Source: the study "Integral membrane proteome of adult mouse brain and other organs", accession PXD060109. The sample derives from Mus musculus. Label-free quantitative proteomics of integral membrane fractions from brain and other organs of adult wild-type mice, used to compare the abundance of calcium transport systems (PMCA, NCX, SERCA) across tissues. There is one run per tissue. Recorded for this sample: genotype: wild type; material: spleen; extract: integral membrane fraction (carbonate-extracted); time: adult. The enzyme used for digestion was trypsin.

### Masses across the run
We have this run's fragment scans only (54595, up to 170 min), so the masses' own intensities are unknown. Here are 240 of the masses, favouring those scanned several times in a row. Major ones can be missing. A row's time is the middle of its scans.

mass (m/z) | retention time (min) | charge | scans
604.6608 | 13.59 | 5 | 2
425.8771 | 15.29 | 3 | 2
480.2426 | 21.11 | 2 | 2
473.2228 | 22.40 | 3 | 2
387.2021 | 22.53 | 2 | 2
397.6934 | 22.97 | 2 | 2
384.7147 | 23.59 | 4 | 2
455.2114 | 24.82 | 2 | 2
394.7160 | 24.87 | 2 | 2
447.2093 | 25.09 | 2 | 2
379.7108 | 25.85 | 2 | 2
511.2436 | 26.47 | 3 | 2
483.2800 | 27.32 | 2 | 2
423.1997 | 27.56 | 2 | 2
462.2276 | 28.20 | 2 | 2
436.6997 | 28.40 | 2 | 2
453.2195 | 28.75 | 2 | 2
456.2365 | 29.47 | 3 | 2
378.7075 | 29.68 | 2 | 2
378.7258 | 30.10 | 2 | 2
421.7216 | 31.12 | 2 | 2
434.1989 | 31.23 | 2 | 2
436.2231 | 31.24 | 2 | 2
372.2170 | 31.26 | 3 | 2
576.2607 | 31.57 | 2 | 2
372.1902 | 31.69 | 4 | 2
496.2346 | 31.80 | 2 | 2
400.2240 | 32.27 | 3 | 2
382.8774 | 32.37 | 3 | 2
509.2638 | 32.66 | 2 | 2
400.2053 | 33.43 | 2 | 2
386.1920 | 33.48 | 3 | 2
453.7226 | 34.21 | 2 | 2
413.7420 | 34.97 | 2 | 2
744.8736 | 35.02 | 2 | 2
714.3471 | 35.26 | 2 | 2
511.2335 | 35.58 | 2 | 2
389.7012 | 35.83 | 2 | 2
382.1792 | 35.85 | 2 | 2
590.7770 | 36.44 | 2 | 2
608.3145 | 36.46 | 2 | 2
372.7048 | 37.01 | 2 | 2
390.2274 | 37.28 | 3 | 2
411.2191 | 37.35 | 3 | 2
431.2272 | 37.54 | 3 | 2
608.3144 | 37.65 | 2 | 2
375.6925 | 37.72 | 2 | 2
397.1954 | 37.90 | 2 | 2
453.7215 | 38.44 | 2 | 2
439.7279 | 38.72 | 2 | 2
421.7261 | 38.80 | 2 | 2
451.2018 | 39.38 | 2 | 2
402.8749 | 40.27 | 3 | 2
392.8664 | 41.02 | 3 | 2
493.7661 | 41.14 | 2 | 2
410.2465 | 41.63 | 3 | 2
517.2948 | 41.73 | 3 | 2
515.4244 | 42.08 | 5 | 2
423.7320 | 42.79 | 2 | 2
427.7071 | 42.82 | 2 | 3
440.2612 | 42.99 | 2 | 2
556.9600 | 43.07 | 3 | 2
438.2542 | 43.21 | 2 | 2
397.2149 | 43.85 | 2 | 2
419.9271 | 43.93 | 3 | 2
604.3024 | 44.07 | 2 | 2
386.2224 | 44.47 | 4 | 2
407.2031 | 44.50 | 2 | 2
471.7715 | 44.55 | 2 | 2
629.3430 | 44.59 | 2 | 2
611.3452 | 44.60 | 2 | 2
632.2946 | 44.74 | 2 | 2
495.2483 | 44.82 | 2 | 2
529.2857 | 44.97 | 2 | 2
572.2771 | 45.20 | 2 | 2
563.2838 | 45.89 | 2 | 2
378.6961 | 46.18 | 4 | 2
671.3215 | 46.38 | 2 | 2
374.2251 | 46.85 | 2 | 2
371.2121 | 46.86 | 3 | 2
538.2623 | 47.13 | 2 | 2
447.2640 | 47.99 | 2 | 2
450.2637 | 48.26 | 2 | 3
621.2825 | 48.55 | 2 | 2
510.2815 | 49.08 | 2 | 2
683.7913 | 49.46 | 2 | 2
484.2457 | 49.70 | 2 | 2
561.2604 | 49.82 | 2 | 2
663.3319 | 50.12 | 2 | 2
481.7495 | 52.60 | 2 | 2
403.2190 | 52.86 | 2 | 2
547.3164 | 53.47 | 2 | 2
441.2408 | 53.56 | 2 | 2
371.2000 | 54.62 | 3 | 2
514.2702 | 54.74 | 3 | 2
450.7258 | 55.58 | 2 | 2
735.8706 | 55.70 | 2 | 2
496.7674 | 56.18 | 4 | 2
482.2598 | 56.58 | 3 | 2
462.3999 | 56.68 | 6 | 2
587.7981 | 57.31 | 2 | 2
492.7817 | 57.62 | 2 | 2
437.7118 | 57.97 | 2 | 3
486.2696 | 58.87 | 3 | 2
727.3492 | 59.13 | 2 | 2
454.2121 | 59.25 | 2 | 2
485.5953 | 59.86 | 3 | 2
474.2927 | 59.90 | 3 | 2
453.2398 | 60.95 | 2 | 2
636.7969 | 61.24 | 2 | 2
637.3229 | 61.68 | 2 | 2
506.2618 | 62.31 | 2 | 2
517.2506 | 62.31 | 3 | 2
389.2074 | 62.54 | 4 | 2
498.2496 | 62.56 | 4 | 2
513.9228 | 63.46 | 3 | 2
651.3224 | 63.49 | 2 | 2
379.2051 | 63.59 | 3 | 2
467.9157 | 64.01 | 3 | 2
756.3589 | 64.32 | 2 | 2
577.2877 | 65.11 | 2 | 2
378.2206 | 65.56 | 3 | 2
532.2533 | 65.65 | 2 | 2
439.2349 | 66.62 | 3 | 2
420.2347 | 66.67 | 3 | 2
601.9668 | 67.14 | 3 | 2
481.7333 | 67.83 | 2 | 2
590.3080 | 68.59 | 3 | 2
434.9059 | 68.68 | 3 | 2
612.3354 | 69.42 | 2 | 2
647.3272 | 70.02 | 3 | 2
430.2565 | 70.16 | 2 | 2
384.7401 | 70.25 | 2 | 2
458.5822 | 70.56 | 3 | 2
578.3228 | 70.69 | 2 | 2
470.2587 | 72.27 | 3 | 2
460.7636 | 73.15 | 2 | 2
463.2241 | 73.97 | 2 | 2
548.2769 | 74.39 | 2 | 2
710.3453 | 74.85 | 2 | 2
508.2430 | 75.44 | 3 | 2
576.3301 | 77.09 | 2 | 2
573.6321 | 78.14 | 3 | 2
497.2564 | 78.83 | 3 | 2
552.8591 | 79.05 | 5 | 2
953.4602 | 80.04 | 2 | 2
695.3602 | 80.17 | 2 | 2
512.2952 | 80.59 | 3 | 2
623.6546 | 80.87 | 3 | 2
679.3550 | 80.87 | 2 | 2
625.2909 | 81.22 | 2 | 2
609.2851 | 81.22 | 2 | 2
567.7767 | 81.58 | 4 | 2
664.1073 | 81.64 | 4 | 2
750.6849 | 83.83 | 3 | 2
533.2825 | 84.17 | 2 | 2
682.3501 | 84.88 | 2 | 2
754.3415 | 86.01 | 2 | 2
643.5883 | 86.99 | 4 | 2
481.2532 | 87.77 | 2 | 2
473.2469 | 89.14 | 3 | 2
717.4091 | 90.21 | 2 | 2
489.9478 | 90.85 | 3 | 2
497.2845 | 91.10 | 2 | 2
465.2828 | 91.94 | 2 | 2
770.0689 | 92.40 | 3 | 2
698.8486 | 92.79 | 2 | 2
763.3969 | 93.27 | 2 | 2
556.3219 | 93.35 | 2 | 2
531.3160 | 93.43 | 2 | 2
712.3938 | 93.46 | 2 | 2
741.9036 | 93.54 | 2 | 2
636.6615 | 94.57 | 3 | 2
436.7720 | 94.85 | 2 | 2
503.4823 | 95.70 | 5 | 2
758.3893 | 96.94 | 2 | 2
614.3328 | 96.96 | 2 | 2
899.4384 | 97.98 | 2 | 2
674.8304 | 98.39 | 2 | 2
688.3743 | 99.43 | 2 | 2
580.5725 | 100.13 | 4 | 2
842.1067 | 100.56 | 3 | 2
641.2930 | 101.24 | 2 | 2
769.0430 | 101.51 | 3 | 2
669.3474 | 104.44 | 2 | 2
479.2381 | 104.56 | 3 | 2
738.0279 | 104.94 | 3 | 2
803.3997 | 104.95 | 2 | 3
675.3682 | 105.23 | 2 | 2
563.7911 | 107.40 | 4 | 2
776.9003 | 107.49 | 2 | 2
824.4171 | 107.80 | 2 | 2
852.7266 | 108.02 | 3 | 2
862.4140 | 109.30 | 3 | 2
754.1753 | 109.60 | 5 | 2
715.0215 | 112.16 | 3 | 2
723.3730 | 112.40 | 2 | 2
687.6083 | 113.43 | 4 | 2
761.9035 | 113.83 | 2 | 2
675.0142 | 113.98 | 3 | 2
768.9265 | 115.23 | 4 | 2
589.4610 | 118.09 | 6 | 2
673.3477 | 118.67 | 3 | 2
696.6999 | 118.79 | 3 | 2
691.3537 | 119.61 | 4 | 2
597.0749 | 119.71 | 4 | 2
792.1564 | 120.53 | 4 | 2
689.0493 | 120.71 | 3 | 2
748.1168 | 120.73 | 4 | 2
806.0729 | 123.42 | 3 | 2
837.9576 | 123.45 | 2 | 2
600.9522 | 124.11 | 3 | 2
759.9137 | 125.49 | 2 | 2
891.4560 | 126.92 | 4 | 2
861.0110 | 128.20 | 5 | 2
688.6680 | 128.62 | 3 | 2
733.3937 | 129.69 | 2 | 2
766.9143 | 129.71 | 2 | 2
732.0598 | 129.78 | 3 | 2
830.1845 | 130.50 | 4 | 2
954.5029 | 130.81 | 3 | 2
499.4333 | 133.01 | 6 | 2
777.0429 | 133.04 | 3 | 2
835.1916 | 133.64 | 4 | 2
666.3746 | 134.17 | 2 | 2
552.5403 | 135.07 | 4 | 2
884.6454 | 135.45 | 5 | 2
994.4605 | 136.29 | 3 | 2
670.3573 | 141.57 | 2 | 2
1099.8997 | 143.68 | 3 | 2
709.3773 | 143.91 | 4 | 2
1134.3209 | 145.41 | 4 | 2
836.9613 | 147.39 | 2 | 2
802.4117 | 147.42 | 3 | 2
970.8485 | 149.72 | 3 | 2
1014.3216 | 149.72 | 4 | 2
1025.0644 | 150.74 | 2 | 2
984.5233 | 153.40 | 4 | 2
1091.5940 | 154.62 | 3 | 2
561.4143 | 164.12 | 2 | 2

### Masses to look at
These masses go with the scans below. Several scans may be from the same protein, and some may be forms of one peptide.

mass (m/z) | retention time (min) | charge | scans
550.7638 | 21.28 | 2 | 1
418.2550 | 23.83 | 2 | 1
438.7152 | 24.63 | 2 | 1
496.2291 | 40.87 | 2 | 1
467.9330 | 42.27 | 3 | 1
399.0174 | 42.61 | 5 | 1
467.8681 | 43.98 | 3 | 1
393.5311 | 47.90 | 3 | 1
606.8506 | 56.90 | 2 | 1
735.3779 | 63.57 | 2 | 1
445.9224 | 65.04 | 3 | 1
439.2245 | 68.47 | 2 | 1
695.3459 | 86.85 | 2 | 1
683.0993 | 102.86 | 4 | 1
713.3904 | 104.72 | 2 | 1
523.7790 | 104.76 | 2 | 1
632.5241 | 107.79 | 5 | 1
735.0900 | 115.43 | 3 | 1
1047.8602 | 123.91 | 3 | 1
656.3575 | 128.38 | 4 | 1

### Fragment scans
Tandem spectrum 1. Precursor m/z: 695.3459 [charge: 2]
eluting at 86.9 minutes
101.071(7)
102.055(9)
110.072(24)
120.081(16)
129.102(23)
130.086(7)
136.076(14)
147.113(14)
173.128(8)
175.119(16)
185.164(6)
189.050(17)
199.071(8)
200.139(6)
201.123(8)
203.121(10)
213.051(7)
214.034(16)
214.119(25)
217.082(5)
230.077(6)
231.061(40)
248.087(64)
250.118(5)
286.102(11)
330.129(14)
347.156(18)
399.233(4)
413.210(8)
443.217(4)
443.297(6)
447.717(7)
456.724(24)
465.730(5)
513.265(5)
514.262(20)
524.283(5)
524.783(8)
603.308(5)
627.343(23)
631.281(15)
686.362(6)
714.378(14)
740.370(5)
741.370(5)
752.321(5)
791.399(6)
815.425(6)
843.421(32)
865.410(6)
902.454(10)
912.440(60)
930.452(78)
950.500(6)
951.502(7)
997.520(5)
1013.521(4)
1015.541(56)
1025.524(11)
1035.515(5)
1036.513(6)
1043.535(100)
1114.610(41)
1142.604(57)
First choice: RLEDLSESIVND
How sure: confident
Protein: Transmembrane emp24 domain-containing protein 10 (Tmed10, Q9D1D4)
Fragment matches: 102.055 (E immonium), 173.128 (int LS-CO), 199.071 (int SE-H2O), 201.123 (int LS), 214.119 (int VN), 217.082 (int SE), 230.077 (y_2-H2O), 231.061 (y_2-NH3), 248.087 (y_2), 330.129 (y_3-NH3), 347.156 (y_3), 399.233 (b_3), 413.210 (b_7-H2O++), 443.217 (y_4-NH3), 456.724 (b_8-H2O++), 465.730 (b_8++), 513.265 (b_9-H2O++), 514.262 (b_4), 627.343 (b_5), 714.378 (b_6), 815.425 (a_7), 843.421 (b_7), 902.454 (a_8), 912.440 (b_8-H2O), 930.452 (b_8), 1015.541 (a_9), 1025.524 (b_9-H2O), 1043.535 (b_9), 1114.610 (a_10), 1142.604 (b_10)

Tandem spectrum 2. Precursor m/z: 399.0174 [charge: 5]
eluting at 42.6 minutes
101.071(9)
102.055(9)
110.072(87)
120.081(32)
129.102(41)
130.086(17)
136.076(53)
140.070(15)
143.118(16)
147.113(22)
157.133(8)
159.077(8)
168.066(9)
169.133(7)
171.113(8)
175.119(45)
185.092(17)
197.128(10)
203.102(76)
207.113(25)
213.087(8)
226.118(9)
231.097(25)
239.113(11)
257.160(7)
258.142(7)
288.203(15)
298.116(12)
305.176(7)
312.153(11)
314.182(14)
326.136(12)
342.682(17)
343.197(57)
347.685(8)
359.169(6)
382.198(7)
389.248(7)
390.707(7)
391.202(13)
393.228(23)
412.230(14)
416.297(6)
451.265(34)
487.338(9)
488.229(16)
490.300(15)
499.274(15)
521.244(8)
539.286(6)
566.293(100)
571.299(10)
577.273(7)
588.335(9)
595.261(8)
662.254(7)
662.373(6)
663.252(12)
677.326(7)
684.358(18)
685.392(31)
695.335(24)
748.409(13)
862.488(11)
First choice: VASTHPQSAHISIHIHQK
How sure: fairly confident
Protein: Transmembrane protein 176B (Tmem176b, Q9R1Q6)
Fragment matches: 101.071 (Q immonium), 110.072 (H immonium), 129.102 (y_1-H2O), 130.086 (y_1-NH3), 143.118 (a_2), 147.113 (y_1), 171.113 (b_2), 257.160 (y_2-H2O), 258.142 (b_3), 412.230 (y_3), 499.274 (y_13+++), 662.373 (y_5), 748.409 (y_13++), 862.488 (y_7)

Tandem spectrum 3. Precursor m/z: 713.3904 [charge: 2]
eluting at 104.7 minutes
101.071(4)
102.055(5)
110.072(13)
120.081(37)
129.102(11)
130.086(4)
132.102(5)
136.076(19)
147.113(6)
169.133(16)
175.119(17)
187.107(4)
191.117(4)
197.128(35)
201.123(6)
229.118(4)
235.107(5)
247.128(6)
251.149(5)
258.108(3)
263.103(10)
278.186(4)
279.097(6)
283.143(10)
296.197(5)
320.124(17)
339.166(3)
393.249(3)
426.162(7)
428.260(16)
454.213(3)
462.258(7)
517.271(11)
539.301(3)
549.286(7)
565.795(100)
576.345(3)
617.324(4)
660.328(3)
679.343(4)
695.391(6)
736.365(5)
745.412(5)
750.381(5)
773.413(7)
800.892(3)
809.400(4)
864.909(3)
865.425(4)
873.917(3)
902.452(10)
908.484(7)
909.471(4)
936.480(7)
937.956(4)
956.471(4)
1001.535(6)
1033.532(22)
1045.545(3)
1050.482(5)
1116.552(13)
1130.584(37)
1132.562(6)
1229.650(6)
First choice: VPVPPSVAFELDR
How sure: confident
Protein: Rho guanine nucleotide exchange factor 1 (Arhgef1, Q61210)
Fragment matches: 102.055 (E immonium), 120.081 (F immonium), 169.133 (a_2), 175.119 (y_1), 187.107 (int SV), 197.128 (b_2), 201.123 (int LD-CO), 229.118 (int LD), 278.186 (b_3-H2O), 296.197 (b_3), 393.249 (b_4), 517.271 (y_9++), 565.795 (y_10++), 679.343 (y_5), 750.381 (y_6), 936.480 (y_8), 1033.532 (y_9), 1130.584 (y_10), 1229.650 (y_11)
Probably mixed in: FYDVELENLER, charge 2, m/z 713.85; its peaks: 660.328 (y_5), 773.413 (y_6), 902.452 (y_7), 1116.552 (y_9)

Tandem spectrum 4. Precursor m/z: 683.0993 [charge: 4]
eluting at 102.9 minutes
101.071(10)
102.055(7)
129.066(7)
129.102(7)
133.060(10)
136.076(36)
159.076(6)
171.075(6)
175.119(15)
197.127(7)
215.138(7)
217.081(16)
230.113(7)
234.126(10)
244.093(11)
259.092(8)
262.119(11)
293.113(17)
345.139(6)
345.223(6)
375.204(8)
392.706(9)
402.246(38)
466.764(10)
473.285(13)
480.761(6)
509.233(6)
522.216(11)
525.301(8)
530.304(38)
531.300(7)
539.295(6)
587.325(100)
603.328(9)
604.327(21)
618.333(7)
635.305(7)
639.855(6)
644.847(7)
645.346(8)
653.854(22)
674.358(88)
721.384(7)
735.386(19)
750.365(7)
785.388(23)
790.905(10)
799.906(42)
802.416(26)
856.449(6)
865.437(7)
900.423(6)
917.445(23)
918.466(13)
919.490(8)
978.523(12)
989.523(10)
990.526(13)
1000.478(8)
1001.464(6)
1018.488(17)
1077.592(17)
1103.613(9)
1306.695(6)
First choice: EEIHKDLLVTGAYEITDQSGGAGGLR
How sure: confident
Protein: Transmembrane emp24 domain-containing protein 10 (Tmed10, Q9D1D4)
Fragment matches: 101.071 (Q immonium), 102.055 (a_1), 129.066 (int GA), 136.076 (Y immonium), 159.076 (int TG), 175.119 (y_1), 197.127 (int IT-H2O), 215.138 (int IT), 217.081 (int TD), 230.113 (int TGA), 244.093 (int DQ), 259.092 (b_2), 293.113 (int YE), 345.139 (int TDQ), 345.223 (y_3), 392.706 (y_9-H2O++), 402.246 (y_4), 473.285 (y_5), 480.761 (b_8-H2O++), 509.233 (b_4), 530.304 (y_6), 539.295 (b_9++), 587.325 (y_7), 618.333 (b_11++), 644.847 (b_12-H2O++), 645.346 (b_12-NH3++), 653.854 (b_12++), 674.358 (y_8), 735.386 (b_13++), 785.388 (y_9-NH3), 790.905 (b_14-H2O++), 799.906 (b_14++), 802.416 (y_9), 856.449 (b_15++), 865.437 (b_7), 900.423 (y_10-NH3), 917.445 (y_10), 978.523 (b_8), 989.523 (y_20++), 1000.478 (y_11-H2O), 1001.464 (y_11-NH3), 1018.488 (y_11), 1077.592 (b_9), 1306.695 (b_12)

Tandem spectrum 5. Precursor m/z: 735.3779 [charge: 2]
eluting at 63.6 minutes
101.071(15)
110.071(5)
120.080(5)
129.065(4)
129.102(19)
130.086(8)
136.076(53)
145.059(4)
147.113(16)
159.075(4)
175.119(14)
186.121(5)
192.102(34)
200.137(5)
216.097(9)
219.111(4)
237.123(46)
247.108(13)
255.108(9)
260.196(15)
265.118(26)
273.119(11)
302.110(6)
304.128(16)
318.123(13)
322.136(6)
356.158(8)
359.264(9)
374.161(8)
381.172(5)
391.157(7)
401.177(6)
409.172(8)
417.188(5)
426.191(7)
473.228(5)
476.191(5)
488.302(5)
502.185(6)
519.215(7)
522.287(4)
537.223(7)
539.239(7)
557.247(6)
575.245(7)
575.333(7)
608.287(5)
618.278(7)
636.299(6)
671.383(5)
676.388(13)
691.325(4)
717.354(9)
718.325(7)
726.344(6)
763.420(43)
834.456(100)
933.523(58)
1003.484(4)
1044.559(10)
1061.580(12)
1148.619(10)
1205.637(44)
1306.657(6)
First choice: YTGSQVASTSEVLK
How sure: confident
Protein: von Willebrand factor (Vwf, Q8CIZ8)
Fragment matches: 101.071 (Q immonium), 129.102 (y_1-H2O), 130.086 (y_1-NH3), 136.076 (Y immonium), 145.059 (int GS), 147.113 (y_1), 159.075 (int TG), 216.097 (int SQ), 237.123 (a_2), 247.108 (b_2-H2O), 255.108 (int GSQ-H2O), 260.196 (y_2), 265.118 (b_2), 273.119 (int GSQ), 304.128 (b_3-H2O), 322.136 (b_3), 359.264 (y_3), 391.157 (b_4-H2O), 409.172 (b_4), 488.302 (y_4), 519.215 (b_5-H2O), 522.287 (y_10-H2O++), 537.223 (b_5), 575.333 (y_5), 636.299 (b_6), 676.388 (y_6), 763.420 (y_7), 834.456 (y_8), 933.523 (y_9), 1044.559 (y_10-NH3), 1061.580 (y_10), 1148.619 (y_11), 1205.637 (y_12)

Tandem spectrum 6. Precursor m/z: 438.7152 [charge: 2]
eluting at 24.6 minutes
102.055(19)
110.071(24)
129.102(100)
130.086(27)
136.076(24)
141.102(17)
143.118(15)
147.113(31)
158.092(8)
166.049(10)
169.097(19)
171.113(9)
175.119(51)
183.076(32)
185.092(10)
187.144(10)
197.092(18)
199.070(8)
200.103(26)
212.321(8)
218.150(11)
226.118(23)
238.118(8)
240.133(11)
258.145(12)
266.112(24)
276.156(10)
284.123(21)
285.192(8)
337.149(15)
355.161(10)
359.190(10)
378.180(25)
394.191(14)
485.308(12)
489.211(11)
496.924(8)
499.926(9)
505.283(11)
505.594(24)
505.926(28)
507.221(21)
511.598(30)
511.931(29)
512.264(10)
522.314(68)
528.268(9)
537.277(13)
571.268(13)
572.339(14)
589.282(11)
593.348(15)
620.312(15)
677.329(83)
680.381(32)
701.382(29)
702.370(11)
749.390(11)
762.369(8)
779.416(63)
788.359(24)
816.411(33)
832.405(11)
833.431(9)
First choice: AQGLEC(cam)AK
How sure: confident
Protein: von Willebrand factor (Vwf, Q8CIZ8)
Fragment matches: 102.055 (E immonium), 129.102 (y_1-H2O), 130.086 (y_1-NH3), 147.113 (y_1), 183.076 (b_2-NH3), 200.103 (b_2), 218.150 (y_2), 378.180 (y_3), 394.191 (y_7-H2O++), 489.211 (y_4-H2O), 507.221 (y_4), 620.312 (y_5), 677.329 (y_6), 788.359 (y_7-NH3)

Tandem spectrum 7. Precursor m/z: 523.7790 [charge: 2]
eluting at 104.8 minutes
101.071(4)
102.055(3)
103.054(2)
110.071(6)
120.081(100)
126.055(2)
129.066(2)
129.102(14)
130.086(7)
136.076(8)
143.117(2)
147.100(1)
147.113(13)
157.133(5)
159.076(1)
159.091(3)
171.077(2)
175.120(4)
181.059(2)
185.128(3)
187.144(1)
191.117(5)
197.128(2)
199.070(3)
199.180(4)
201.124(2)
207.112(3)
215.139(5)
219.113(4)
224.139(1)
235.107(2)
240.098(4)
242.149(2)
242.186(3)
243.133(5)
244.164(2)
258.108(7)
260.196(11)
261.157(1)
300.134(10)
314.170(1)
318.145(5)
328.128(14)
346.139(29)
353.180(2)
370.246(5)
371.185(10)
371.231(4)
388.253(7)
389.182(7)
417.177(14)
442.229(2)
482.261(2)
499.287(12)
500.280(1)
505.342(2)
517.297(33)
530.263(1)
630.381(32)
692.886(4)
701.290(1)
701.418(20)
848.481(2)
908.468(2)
First choice: (pyro)-QSFALEQLK
How sure: confident
Protein: Rho guanine nucleotide exchange factor 1 (Arhgef1, Q61210)
Fragment matches: 101.071 (Q immonium), 102.055 (E immonium), 120.081 (F immonium), 129.102 (y_1-H2O), 130.086 (y_1-NH3), 147.113 (y_1), 157.133 (int AL-CO), 171.077 (a_2), 181.059 (b_2-H2O), 185.128 (int AL), 191.117 (int FA-CO), 199.070 (b_2), 207.112 (int SF-CO), 215.139 (int LE-CO), 219.113 (int FA), 235.107 (int SF), 240.098 (int EQ-H2O), 242.149 (int QL), 242.186 (y_2-H2O), 243.133 (int LE), 258.108 (int EQ), 260.196 (y_2), 314.170 (int ALE), 318.145 (a_3), 328.128 (b_3-H2O), 346.139 (b_3), 370.246 (y_3-H2O), 371.231 (y_3-NH3), 388.253 (y_3), 389.182 (a_4), 417.177 (b_4), 442.229 (int ALEQ), 499.287 (y_4-H2O), 517.297 (y_4), 530.263 (b_5), 630.381 (y_5), 701.418 (y_6), 848.481 (y_7)

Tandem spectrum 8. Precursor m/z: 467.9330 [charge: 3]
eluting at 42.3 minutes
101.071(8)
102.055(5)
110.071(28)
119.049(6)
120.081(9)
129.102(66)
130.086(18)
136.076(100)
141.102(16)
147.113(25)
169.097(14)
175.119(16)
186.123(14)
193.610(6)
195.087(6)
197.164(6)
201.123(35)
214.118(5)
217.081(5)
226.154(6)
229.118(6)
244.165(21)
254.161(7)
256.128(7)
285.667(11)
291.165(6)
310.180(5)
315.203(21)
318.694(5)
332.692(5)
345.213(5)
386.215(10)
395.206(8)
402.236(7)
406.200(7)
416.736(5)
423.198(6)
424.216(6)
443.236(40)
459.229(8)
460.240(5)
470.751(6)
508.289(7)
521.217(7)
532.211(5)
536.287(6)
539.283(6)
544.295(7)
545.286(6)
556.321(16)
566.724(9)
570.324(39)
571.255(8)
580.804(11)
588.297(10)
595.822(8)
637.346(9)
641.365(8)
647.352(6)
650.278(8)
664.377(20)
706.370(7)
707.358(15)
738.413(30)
First choice: KLLDGHPAPASPAK
How sure: confident
Protein: Transmembrane protein 176B (Tmem176b, Q9R1Q6)
Fragment matches: 110.071 (H immonium), 129.102 (y_1-H2O), 130.086 (y_1-NH3), 147.113 (y_1), 201.123 (y_2-NH3), 256.128 (int PAS), 285.667 (y_6++), 315.203 (y_3), 332.692 (b_6++), 402.236 (y_4), 416.736 (b_8++), 423.198 (int LDGH), 424.216 (int PAPAS), 544.295 (b_11++), 570.324 (y_6), 580.804 (y_12++), 637.346 (y_13++), 641.365 (y_7), 647.352 (b_6-NH3), 664.377 (b_6), 738.413 (y_8)

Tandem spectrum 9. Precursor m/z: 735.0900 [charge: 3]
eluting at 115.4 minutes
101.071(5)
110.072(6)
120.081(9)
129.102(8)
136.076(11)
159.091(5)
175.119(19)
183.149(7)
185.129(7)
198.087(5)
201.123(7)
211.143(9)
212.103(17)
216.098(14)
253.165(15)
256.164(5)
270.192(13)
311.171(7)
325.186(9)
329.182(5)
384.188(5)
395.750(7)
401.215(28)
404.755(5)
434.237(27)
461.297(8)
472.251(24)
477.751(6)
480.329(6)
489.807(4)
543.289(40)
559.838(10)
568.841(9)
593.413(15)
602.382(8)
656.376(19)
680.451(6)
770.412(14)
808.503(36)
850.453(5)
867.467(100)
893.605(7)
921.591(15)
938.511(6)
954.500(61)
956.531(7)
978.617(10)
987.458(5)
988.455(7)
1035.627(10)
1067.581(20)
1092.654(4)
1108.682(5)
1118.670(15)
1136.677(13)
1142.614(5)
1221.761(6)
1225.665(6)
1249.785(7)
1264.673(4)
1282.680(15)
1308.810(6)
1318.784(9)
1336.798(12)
First choice: LRPLLSQLGGTLSPNLAAPER
How sure: confident
Protein: Rho guanine nucleotide exchange factor 1 (Arhgef1, Q61210)
Fragment matches: 101.071 (Q immonium), 175.119 (y_1), 183.149 (int PL-CO), 185.129 (int LA), 198.087 (int SQ-H2O), 201.123 (int LS), 211.143 (int PL), 212.103 (int PN), 216.098 (int SQ), 253.165 (b_2-NH3), 256.164 (int LAA), 270.192 (b_2), 311.171 (int LSQ-H2O), 325.186 (int PNL), 329.182 (int LSQ), 384.188 (y_3-NH3), 395.750 (b_7-H2O++), 401.215 (y_3), 404.755 (b_7++), 434.237 (y_8++), 461.297 (b_8++), 472.251 (y_4), 477.751 (y_9++), 480.329 (b_4), 489.807 (b_9++), 543.289 (y_5), 559.838 (b_11-H2O++), 568.841 (b_11++), 593.413 (b_5), 656.376 (y_6), 680.451 (b_6), 770.412 (y_7), 808.503 (b_7), 867.467 (y_8), 921.591 (b_8), 954.500 (y_9), 978.617 (b_9), 1035.627 (b_10), 1067.581 (y_10), 1108.682 (a_11), 1118.670 (b_11-H2O), 1136.677 (b_11), 1225.665 (y_12), 1264.673 (y_13-H2O), 1282.680 (y_13), 1318.784 (b_13-H2O), 1336.798 (b_13)

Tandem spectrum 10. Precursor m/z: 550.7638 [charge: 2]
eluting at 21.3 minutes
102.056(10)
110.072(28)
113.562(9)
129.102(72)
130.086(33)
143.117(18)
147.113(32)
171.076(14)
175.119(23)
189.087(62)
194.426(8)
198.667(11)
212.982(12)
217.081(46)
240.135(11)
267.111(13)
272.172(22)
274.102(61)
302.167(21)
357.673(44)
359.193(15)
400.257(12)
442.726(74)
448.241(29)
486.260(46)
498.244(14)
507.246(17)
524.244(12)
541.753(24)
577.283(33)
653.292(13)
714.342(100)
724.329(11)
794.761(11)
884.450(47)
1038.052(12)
First choice: SEGIHEATEK
How sure: confident
Protein: Solute carrier family 15 member 2 (Slc15a2, Q9ES07)
Fragment matches: 102.056 (E immonium), 110.072 (H immonium), 129.102 (y_1-H2O), 130.086 (y_1-NH3), 147.113 (y_1), 189.087 (a_2), 217.081 (b_2), 267.111 (int HE), 274.102 (b_3), 357.673 (y_6++), 359.193 (y_3-H2O), 442.726 (y_8++), 448.241 (y_4), 498.244 (y_9-H2O++), 507.246 (y_9++), 524.244 (b_5), 541.753 (prec-H2O++), 577.283 (y_5), 653.292 (b_6), 714.342 (y_6), 724.329 (b_7), 884.450 (y_8)

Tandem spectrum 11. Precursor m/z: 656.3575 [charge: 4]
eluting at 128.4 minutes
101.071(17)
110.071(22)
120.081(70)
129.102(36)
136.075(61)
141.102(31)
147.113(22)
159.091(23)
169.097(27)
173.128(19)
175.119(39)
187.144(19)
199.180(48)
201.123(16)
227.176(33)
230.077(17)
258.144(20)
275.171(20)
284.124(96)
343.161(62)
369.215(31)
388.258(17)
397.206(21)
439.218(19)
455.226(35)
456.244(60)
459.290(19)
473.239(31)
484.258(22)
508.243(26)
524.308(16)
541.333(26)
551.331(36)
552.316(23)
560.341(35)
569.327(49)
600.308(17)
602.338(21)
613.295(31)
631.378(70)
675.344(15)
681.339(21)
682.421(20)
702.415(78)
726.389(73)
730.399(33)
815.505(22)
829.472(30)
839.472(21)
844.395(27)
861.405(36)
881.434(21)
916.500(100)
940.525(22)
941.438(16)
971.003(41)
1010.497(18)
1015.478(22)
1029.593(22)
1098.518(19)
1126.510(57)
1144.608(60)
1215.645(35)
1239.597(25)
First choice: LLNDLLPFC(cam)RPGPEGQLAATALQK
How sure: confident
Protein: Rho guanine nucleotide exchange factor 1 (Arhgef1, Q61210)
Fragment matches: 101.071 (Q immonium), 120.081 (F immonium), 129.102 (y_1-H2O), 147.113 (y_1), 199.180 (a_2), 227.176 (b_2), 258.144 (y_2-NH3), 275.171 (y_2), 284.124 (int GPE), 343.161 (int LND), 388.258 (y_3), 439.218 (b_4-NH3), 456.244 (b_4), 459.290 (y_4), 541.333 (a_5), 560.341 (y_5), 569.327 (b_5), 631.378 (y_6), 682.421 (b_6), 702.415 (y_7), 815.505 (y_8), 971.003 (y_18++)

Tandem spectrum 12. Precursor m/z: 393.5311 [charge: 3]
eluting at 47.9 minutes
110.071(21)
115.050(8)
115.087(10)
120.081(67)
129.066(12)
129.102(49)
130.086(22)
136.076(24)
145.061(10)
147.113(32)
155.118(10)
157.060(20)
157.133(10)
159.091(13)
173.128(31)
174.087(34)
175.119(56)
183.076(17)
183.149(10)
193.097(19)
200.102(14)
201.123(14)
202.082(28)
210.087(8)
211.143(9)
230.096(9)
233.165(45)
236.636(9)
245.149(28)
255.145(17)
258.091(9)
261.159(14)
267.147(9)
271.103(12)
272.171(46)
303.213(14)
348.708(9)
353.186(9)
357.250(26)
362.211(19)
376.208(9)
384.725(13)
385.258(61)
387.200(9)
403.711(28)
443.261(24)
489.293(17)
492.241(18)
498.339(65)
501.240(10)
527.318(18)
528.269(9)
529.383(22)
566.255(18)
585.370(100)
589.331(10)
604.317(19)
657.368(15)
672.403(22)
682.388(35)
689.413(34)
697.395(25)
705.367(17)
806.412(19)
First choice: DGTVTTDWKR
How sure: confident
Protein: von Willebrand factor (Vwf, Q8CIZ8)
Fragment matches: 145.061 (a_2), 159.091 (W immonium), 175.119 (y_1), 236.636 (y_3-NH3++), 245.149 (y_3++), 303.213 (y_2), 353.186 (y_5++), 403.711 (y_6++), 489.293 (y_3), 604.317 (y_4), 705.367 (y_5), 806.412 (y_6)

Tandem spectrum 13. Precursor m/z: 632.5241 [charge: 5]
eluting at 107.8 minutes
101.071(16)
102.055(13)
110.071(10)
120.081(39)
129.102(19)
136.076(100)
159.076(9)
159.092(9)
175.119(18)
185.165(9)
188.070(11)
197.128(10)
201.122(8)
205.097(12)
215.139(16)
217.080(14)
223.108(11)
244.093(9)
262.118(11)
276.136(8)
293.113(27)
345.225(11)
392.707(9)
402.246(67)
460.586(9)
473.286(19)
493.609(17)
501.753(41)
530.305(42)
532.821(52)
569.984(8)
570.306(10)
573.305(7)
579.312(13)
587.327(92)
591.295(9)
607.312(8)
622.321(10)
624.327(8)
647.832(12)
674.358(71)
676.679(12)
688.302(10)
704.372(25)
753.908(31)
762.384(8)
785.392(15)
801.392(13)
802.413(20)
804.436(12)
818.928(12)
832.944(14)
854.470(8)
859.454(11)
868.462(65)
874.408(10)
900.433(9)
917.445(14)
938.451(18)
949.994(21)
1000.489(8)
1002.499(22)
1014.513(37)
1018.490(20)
Compared with scan 4, this peptide measures about 429.22 Da heavier. Shared peaks include that scan's y_4, y_5, y_6, y_7, y_8, y_9, y_10 and y_11. Shifted by that mass, divided by the ion's charge: that scan's b_2 to 688.302 (b_5 here), b_4 to 938.451 (b_7 here), b_9++ to 753.908 (b_12++ here), b_11++ to 832.944 (b_14++ here), b_12++ to 868.462 (b_15++ here).
First choice: C(cam)LREEIHKDLLVTGAYEITDQSGGAGGLR
How sure: confident
Protein: Transmembrane emp24 domain-containing protein 10 (Tmed10, Q9D1D4)
Fragment matches: 101.071 (Q immonium), 102.055 (E immonium), 110.071 (H immonium), 136.076 (Y immonium), 159.076 (int TG), 175.119 (y_1), 197.128 (int IT-H2O), 201.122 (int VT), 215.139 (int IT), 244.093 (int DQ), 293.113 (int YE), 345.225 (y_3), 392.707 (y_9-H2O++), 402.246 (y_4), 473.286 (y_5), 530.305 (y_6), 579.312 (b_15+++), 587.327 (y_7), 591.295 (b_9++), 647.832 (b_10++), 674.358 (y_8), 676.679 (b_17+++), 688.302 (b_5), 704.372 (b_11++), 753.908 (b_12++), 785.392 (y_9-NH3), 801.392 (b_6), 802.413 (y_9), 804.436 (b_13++), 832.944 (b_14++), 859.454 (b_15-H2O++), 868.462 (b_15++), 917.445 (y_10), 938.451 (b_7), 949.994 (b_16++), 1000.489 (y_11-H2O), 1014.513 (b_17++), 1018.490 (y_11)

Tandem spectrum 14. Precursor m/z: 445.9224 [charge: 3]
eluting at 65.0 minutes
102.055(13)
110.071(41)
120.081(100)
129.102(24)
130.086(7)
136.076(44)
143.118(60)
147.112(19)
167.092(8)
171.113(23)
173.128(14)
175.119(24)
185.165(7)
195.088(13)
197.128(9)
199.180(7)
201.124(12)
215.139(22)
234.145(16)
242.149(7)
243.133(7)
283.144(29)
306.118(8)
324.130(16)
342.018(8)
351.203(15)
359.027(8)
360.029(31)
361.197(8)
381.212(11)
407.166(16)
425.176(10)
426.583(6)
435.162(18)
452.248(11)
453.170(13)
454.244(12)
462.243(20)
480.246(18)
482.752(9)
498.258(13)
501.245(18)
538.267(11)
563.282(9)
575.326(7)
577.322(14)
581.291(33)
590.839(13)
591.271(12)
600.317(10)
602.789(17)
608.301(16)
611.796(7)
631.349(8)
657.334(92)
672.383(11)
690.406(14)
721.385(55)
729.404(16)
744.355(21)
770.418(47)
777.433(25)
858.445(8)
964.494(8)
First choice: KLVHEGPLTWR
How sure: fairly confident
Protein: Rho guanine nucleotide exchange factor 1 (Arhgef1, Q61210)
Fragment matches: 102.055 (E immonium), 110.071 (H immonium), 175.119 (y_1), 361.197 (y_2), 381.212 (b_7++), 462.243 (y_3), 498.258 (y_8++), 575.326 (y_4), 672.383 (y_5), 729.404 (y_6), 858.445 (y_7)
Probably mixed in: IEEGHIGVYYR, charge 3, m/z 445.89; its peaks: 243.133 (b_2), 501.245 (y_3), 600.317 (y_4), 657.334 (y_5), 770.418 (y_6), 964.494 (y_8)

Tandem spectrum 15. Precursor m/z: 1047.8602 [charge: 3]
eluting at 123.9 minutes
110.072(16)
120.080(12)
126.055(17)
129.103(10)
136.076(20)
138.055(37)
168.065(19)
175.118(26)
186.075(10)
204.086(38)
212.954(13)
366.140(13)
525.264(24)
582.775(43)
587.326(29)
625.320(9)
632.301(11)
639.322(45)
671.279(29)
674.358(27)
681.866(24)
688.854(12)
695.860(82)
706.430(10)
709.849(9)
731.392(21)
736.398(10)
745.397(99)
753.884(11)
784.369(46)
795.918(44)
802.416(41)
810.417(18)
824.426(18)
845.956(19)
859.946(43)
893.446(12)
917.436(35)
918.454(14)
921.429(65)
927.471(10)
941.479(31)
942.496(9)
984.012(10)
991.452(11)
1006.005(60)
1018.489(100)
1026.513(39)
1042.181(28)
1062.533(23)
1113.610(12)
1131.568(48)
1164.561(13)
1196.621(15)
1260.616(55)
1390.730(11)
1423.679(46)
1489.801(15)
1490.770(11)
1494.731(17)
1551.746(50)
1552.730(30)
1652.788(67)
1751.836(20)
Against scan 13, the neutral mass is about 17.03 Da lighter. Recurring here: that scan's y_1, y_7, y_8, y_9, y_10 and y_11. Shifted by that mass, divided by the ion's charge: that scan's b_5 to 671.279, b_6 to 784.369, b_7 to 921.429, b_9++ to 582.775, b_10++ to 639.322.
First choice: C(pyrocam)LREEIHKDLLVTGAYEITDQSGGAGGLR
How sure: leaning
Protein: Transmembrane emp24 domain-containing protein 10 (Tmed10, Q9D1D4), if the peptide is right
Fragment matches: 110.072 (H immonium), 136.076 (Y immonium), 175.118 (y_1), 525.264 (b_8++), 582.775 (b_9++), 587.326 (y_7), 639.322 (b_10++), 671.279 (b_5), 674.358 (y_8), 695.860 (b_11++), 736.398 (b_12-H2O++), 745.397 (b_12++), 784.369 (b_6), 795.918 (b_13++), 802.416 (y_9), 824.426 (b_14++), 859.946 (b_15++), 917.436 (y_10), 921.429 (b_7), 941.479 (b_16++), 1006.005 (b_17++), 1018.489 (y_11), 1042.181 (prec-NH3+++), 1062.533 (b_18++), 1131.568 (y_12), 1164.561 (b_9), 1260.616 (y_13), 1390.730 (b_11), 1423.679 (y_14), 1489.801 (b_12), 1490.770 (y_28-H2O++), 1494.731 (y_15), 1551.746 (y_16), 1652.788 (y_17), 1751.836 (y_18)

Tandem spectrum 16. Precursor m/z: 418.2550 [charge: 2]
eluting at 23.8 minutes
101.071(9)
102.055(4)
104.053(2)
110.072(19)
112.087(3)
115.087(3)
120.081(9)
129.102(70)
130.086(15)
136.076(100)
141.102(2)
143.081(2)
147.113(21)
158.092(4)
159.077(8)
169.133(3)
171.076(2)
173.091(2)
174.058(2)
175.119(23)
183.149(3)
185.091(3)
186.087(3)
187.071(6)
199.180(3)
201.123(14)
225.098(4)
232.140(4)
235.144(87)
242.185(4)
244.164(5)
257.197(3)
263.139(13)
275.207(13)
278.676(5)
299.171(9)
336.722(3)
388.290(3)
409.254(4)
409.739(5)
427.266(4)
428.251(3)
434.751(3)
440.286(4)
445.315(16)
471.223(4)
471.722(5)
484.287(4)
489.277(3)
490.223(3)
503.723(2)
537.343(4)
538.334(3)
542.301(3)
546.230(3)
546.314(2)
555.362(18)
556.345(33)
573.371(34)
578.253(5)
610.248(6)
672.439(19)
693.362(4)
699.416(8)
First choice: YVQGLKK
How sure: confident
Protein: von Willebrand factor (Vwf, Q8CIZ8)
Fragment matches: 101.071 (Q immonium), 129.102 (y_1-H2O), 130.086 (y_1-NH3), 136.076 (Y immonium), 147.113 (y_1), 158.092 (int QG-CO), 186.087 (int QG), 235.144 (a_2), 242.185 (int LK), 257.197 (y_2-H2O), 263.139 (b_2), 275.207 (y_2), 278.676 (y_5-NH3++), 299.171 (int QGL), 336.722 (y_6++), 388.290 (y_3), 409.254 (prec-H2O++), 409.739 (prec-NH3++), 427.266 (int QGLK), 445.315 (y_4), 556.345 (y_5-NH3), 573.371 (y_5), 672.439 (y_6)

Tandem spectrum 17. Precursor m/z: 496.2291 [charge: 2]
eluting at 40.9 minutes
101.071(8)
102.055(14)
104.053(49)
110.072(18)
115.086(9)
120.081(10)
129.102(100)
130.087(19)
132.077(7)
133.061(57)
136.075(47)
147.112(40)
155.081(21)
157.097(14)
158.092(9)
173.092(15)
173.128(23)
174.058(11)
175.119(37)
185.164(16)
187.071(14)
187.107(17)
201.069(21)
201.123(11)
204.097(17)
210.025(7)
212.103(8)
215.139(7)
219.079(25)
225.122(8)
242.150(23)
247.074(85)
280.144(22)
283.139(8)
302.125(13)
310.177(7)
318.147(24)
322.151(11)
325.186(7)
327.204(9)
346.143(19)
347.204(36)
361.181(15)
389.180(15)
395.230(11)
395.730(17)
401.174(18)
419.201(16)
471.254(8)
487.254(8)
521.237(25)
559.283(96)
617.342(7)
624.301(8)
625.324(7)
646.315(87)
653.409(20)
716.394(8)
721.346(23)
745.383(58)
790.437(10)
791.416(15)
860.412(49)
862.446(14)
First choice: MDVSPDATR
How sure: confident
Protein: von Willebrand factor (Vwf, Q8CIZ8)
Fragment matches: 104.053 (M immonium), 155.081 (int AT-H2O), 158.092 (y_1-NH3), 173.092 (int AT), 175.119 (y_1), 187.071 (int DA), 187.107 (int VS), 219.079 (a_2), 247.074 (b_2), 280.144 (y_5++), 318.147 (a_3), 346.143 (b_3), 347.204 (y_3), 559.283 (y_5), 646.315 (y_6), 745.383 (y_7), 860.412 (y_8)

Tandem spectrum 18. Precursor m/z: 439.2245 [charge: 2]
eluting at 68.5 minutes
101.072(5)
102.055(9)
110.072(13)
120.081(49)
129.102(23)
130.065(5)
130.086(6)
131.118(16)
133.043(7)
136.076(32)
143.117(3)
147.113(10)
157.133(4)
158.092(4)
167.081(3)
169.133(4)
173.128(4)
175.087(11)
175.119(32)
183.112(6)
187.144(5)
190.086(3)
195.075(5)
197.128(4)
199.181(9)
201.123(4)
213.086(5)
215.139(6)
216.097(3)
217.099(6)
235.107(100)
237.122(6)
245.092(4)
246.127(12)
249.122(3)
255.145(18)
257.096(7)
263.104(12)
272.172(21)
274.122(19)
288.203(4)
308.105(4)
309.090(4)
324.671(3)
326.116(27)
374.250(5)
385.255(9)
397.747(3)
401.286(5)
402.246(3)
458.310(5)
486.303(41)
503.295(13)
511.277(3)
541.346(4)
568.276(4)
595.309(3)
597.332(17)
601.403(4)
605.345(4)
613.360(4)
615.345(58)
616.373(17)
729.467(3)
First choice: DFETLPR
How sure: confident
Protein: von Willebrand factor (Vwf, Q8CIZ8)
Fragment matches: 102.055 (E immonium), 120.081 (F immonium), 158.092 (y_1-NH3), 175.119 (y_1), 187.144 (int TL-CO), 197.128 (int TL-H2O), 215.139 (int TL), 235.107 (a_2), 245.092 (b_2-H2O), 255.145 (y_2-NH3), 263.104 (b_2), 272.172 (y_2), 385.255 (y_3), 486.303 (y_4), 597.332 (y_5-H2O), 615.345 (y_5)

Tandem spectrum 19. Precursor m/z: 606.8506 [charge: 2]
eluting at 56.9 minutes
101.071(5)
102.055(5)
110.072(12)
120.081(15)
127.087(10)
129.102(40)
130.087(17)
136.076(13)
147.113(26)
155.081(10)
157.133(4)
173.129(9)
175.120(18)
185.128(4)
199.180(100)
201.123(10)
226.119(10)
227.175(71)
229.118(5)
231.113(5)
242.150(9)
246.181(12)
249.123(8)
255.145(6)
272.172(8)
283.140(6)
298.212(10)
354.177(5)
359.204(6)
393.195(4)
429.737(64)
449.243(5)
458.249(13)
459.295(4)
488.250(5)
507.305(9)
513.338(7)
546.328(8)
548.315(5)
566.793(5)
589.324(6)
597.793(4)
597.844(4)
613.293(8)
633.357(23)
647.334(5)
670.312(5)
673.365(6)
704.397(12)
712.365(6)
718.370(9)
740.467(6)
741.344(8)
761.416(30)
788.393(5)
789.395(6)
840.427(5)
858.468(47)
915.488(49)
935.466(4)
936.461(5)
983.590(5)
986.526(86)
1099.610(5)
First choice: ILAGPGASSNVVK
How sure: confident
Protein: von Willebrand factor (Vwf, Q8CIZ8)
Fragment matches: 127.087 (int GP-CO), 129.102 (y_1-H2O), 130.087 (y_1-NH3), 147.113 (y_1), 155.081 (int GP), 157.133 (int LA-CO), 185.128 (int LA), 199.180 (a_2), 226.119 (int AGP), 227.175 (b_2), 242.150 (int LAG), 246.181 (y_2), 283.140 (int AGPG), 298.212 (b_3), 429.737 (y_9++), 449.243 (y_10-H2O++), 458.249 (y_10++), 459.295 (y_4), 546.328 (y_5), 597.844 (prec-H2O++), 633.357 (y_6), 704.397 (y_7), 761.416 (y_8), 858.468 (y_9), 915.488 (y_10), 986.526 (y_11), 1099.610 (y_12)

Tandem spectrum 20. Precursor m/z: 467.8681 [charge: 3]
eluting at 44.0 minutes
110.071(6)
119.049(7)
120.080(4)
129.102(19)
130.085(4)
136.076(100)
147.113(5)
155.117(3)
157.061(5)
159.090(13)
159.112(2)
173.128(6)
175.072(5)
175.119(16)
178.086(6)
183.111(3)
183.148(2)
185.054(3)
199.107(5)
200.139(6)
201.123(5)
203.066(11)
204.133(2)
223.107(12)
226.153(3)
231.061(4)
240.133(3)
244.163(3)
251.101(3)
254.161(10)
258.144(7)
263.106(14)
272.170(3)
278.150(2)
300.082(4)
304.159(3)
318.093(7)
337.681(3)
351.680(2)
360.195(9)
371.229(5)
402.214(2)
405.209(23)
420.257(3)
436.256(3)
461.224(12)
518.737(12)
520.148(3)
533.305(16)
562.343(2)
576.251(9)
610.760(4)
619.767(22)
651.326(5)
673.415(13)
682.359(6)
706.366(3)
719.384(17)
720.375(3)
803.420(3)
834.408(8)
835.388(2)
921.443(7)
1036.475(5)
First choice: YSDDSDWKTER
How sure: confident
Protein: Transmembrane protein 176B (Tmem176b, Q9R1Q6)
Fragment matches: 136.076 (Y immonium), 159.090 (W immonium), 175.072 (int SD-CO), 175.119 (y_1), 185.054 (int SD-H2O), 203.066 (int SD), 223.107 (a_2), 231.061 (int DD), 251.101 (b_2), 300.082 (int SDD-H2O), 304.159 (y_2), 318.093 (int SDD), 351.680 (y_5-NH3++), 360.195 (y_5++), 405.209 (y_3), 461.224 (y_7++), 518.737 (y_8++), 533.305 (y_4), 576.251 (y_9++), 610.760 (y_10-H2O++), 619.767 (y_10++), 719.384 (y_5), 834.408 (y_6), 921.443 (y_7), 1036.475 (y_8)

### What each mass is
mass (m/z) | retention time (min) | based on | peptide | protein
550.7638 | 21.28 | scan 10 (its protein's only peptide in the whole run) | SEGIHEATEK | Slc15a2 (rests on one peptide)
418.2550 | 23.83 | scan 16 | YVQGLKK | Vwf
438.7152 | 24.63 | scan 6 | AQGLEC(cam)AK | Vwf
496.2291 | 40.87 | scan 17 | MDVSPDATR | Vwf
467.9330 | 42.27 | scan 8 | KLLDGHPAPASPAK | Tmem176b
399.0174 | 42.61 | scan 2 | VASTHPQSAHISIHIHQK | Tmem176b
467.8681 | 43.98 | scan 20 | YSDDSDWKTER | Tmem176b
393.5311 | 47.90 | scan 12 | DGTVTTDWKR | Vwf
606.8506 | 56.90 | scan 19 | ILAGPGASSNVVK | Vwf
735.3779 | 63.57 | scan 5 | YTGSQVASTSEVLK | Vwf
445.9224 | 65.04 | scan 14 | KLVHEGPLTWR | Arhgef1
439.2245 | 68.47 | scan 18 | DFETLPR | Vwf
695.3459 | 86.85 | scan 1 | RLEDLSESIVND | Tmed10
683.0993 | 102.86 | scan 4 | EEIHKDLLVTGAYEITDQSGGAGGLR | Tmed10
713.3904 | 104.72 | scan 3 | VPVPPSVAFELDR | Arhgef1
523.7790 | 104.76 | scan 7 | (pyro)-QSFALEQLK | Arhgef1
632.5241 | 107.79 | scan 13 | C(cam)LREEIHKDLLVTGAYEITDQSGGAGGLR | Tmed10
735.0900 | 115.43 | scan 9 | LRPLLSQLGGTLSPNLAAPER | Arhgef1
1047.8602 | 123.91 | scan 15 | C(pyrocam)LREEIHKDLLVTGAYEITDQSGGAGGLR (uncertain) | Tmed10, if the peptide is right
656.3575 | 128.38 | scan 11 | LLNDLLPFC(cam)RPGPEGQLAATALQK | Arhgef1

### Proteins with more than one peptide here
- Scans 1, 4 and 13: 3 peptides of Transmembrane emp24 domain-containing protein 10 (Tmed10, Q9D1D4). These scans cover residues 43-71 and 153-164 of its 219 residues. Scan 15 may belong here too.
- Scans 2, 8 and 20: 3 peptides of Transmembrane protein 176B (Tmem176b, Q9R1Q6). These scans cover residues 13-30, 176-186 and 243-256 of its 263 residues.
- Scans 3, 7, 9, 11 and 14: 5 peptides of Rho guanine nucleotide exchange factor 1 (Arhgef1, Q61210). These scans cover residues 110-122, 518-526, 646-656, 806-829 and 893-913 of its 920 residues.
- Scans 5, 6, 12, 16, 17, 18 and 19: 7 peptides of von Willebrand factor (Vwf, Q8CIZ8). These scans cover residues 783-790, 1349-1362, 1400-1406, 1528-1536, 1653-1659, 1838-1850 and 2100-2109 of its 2813 residues.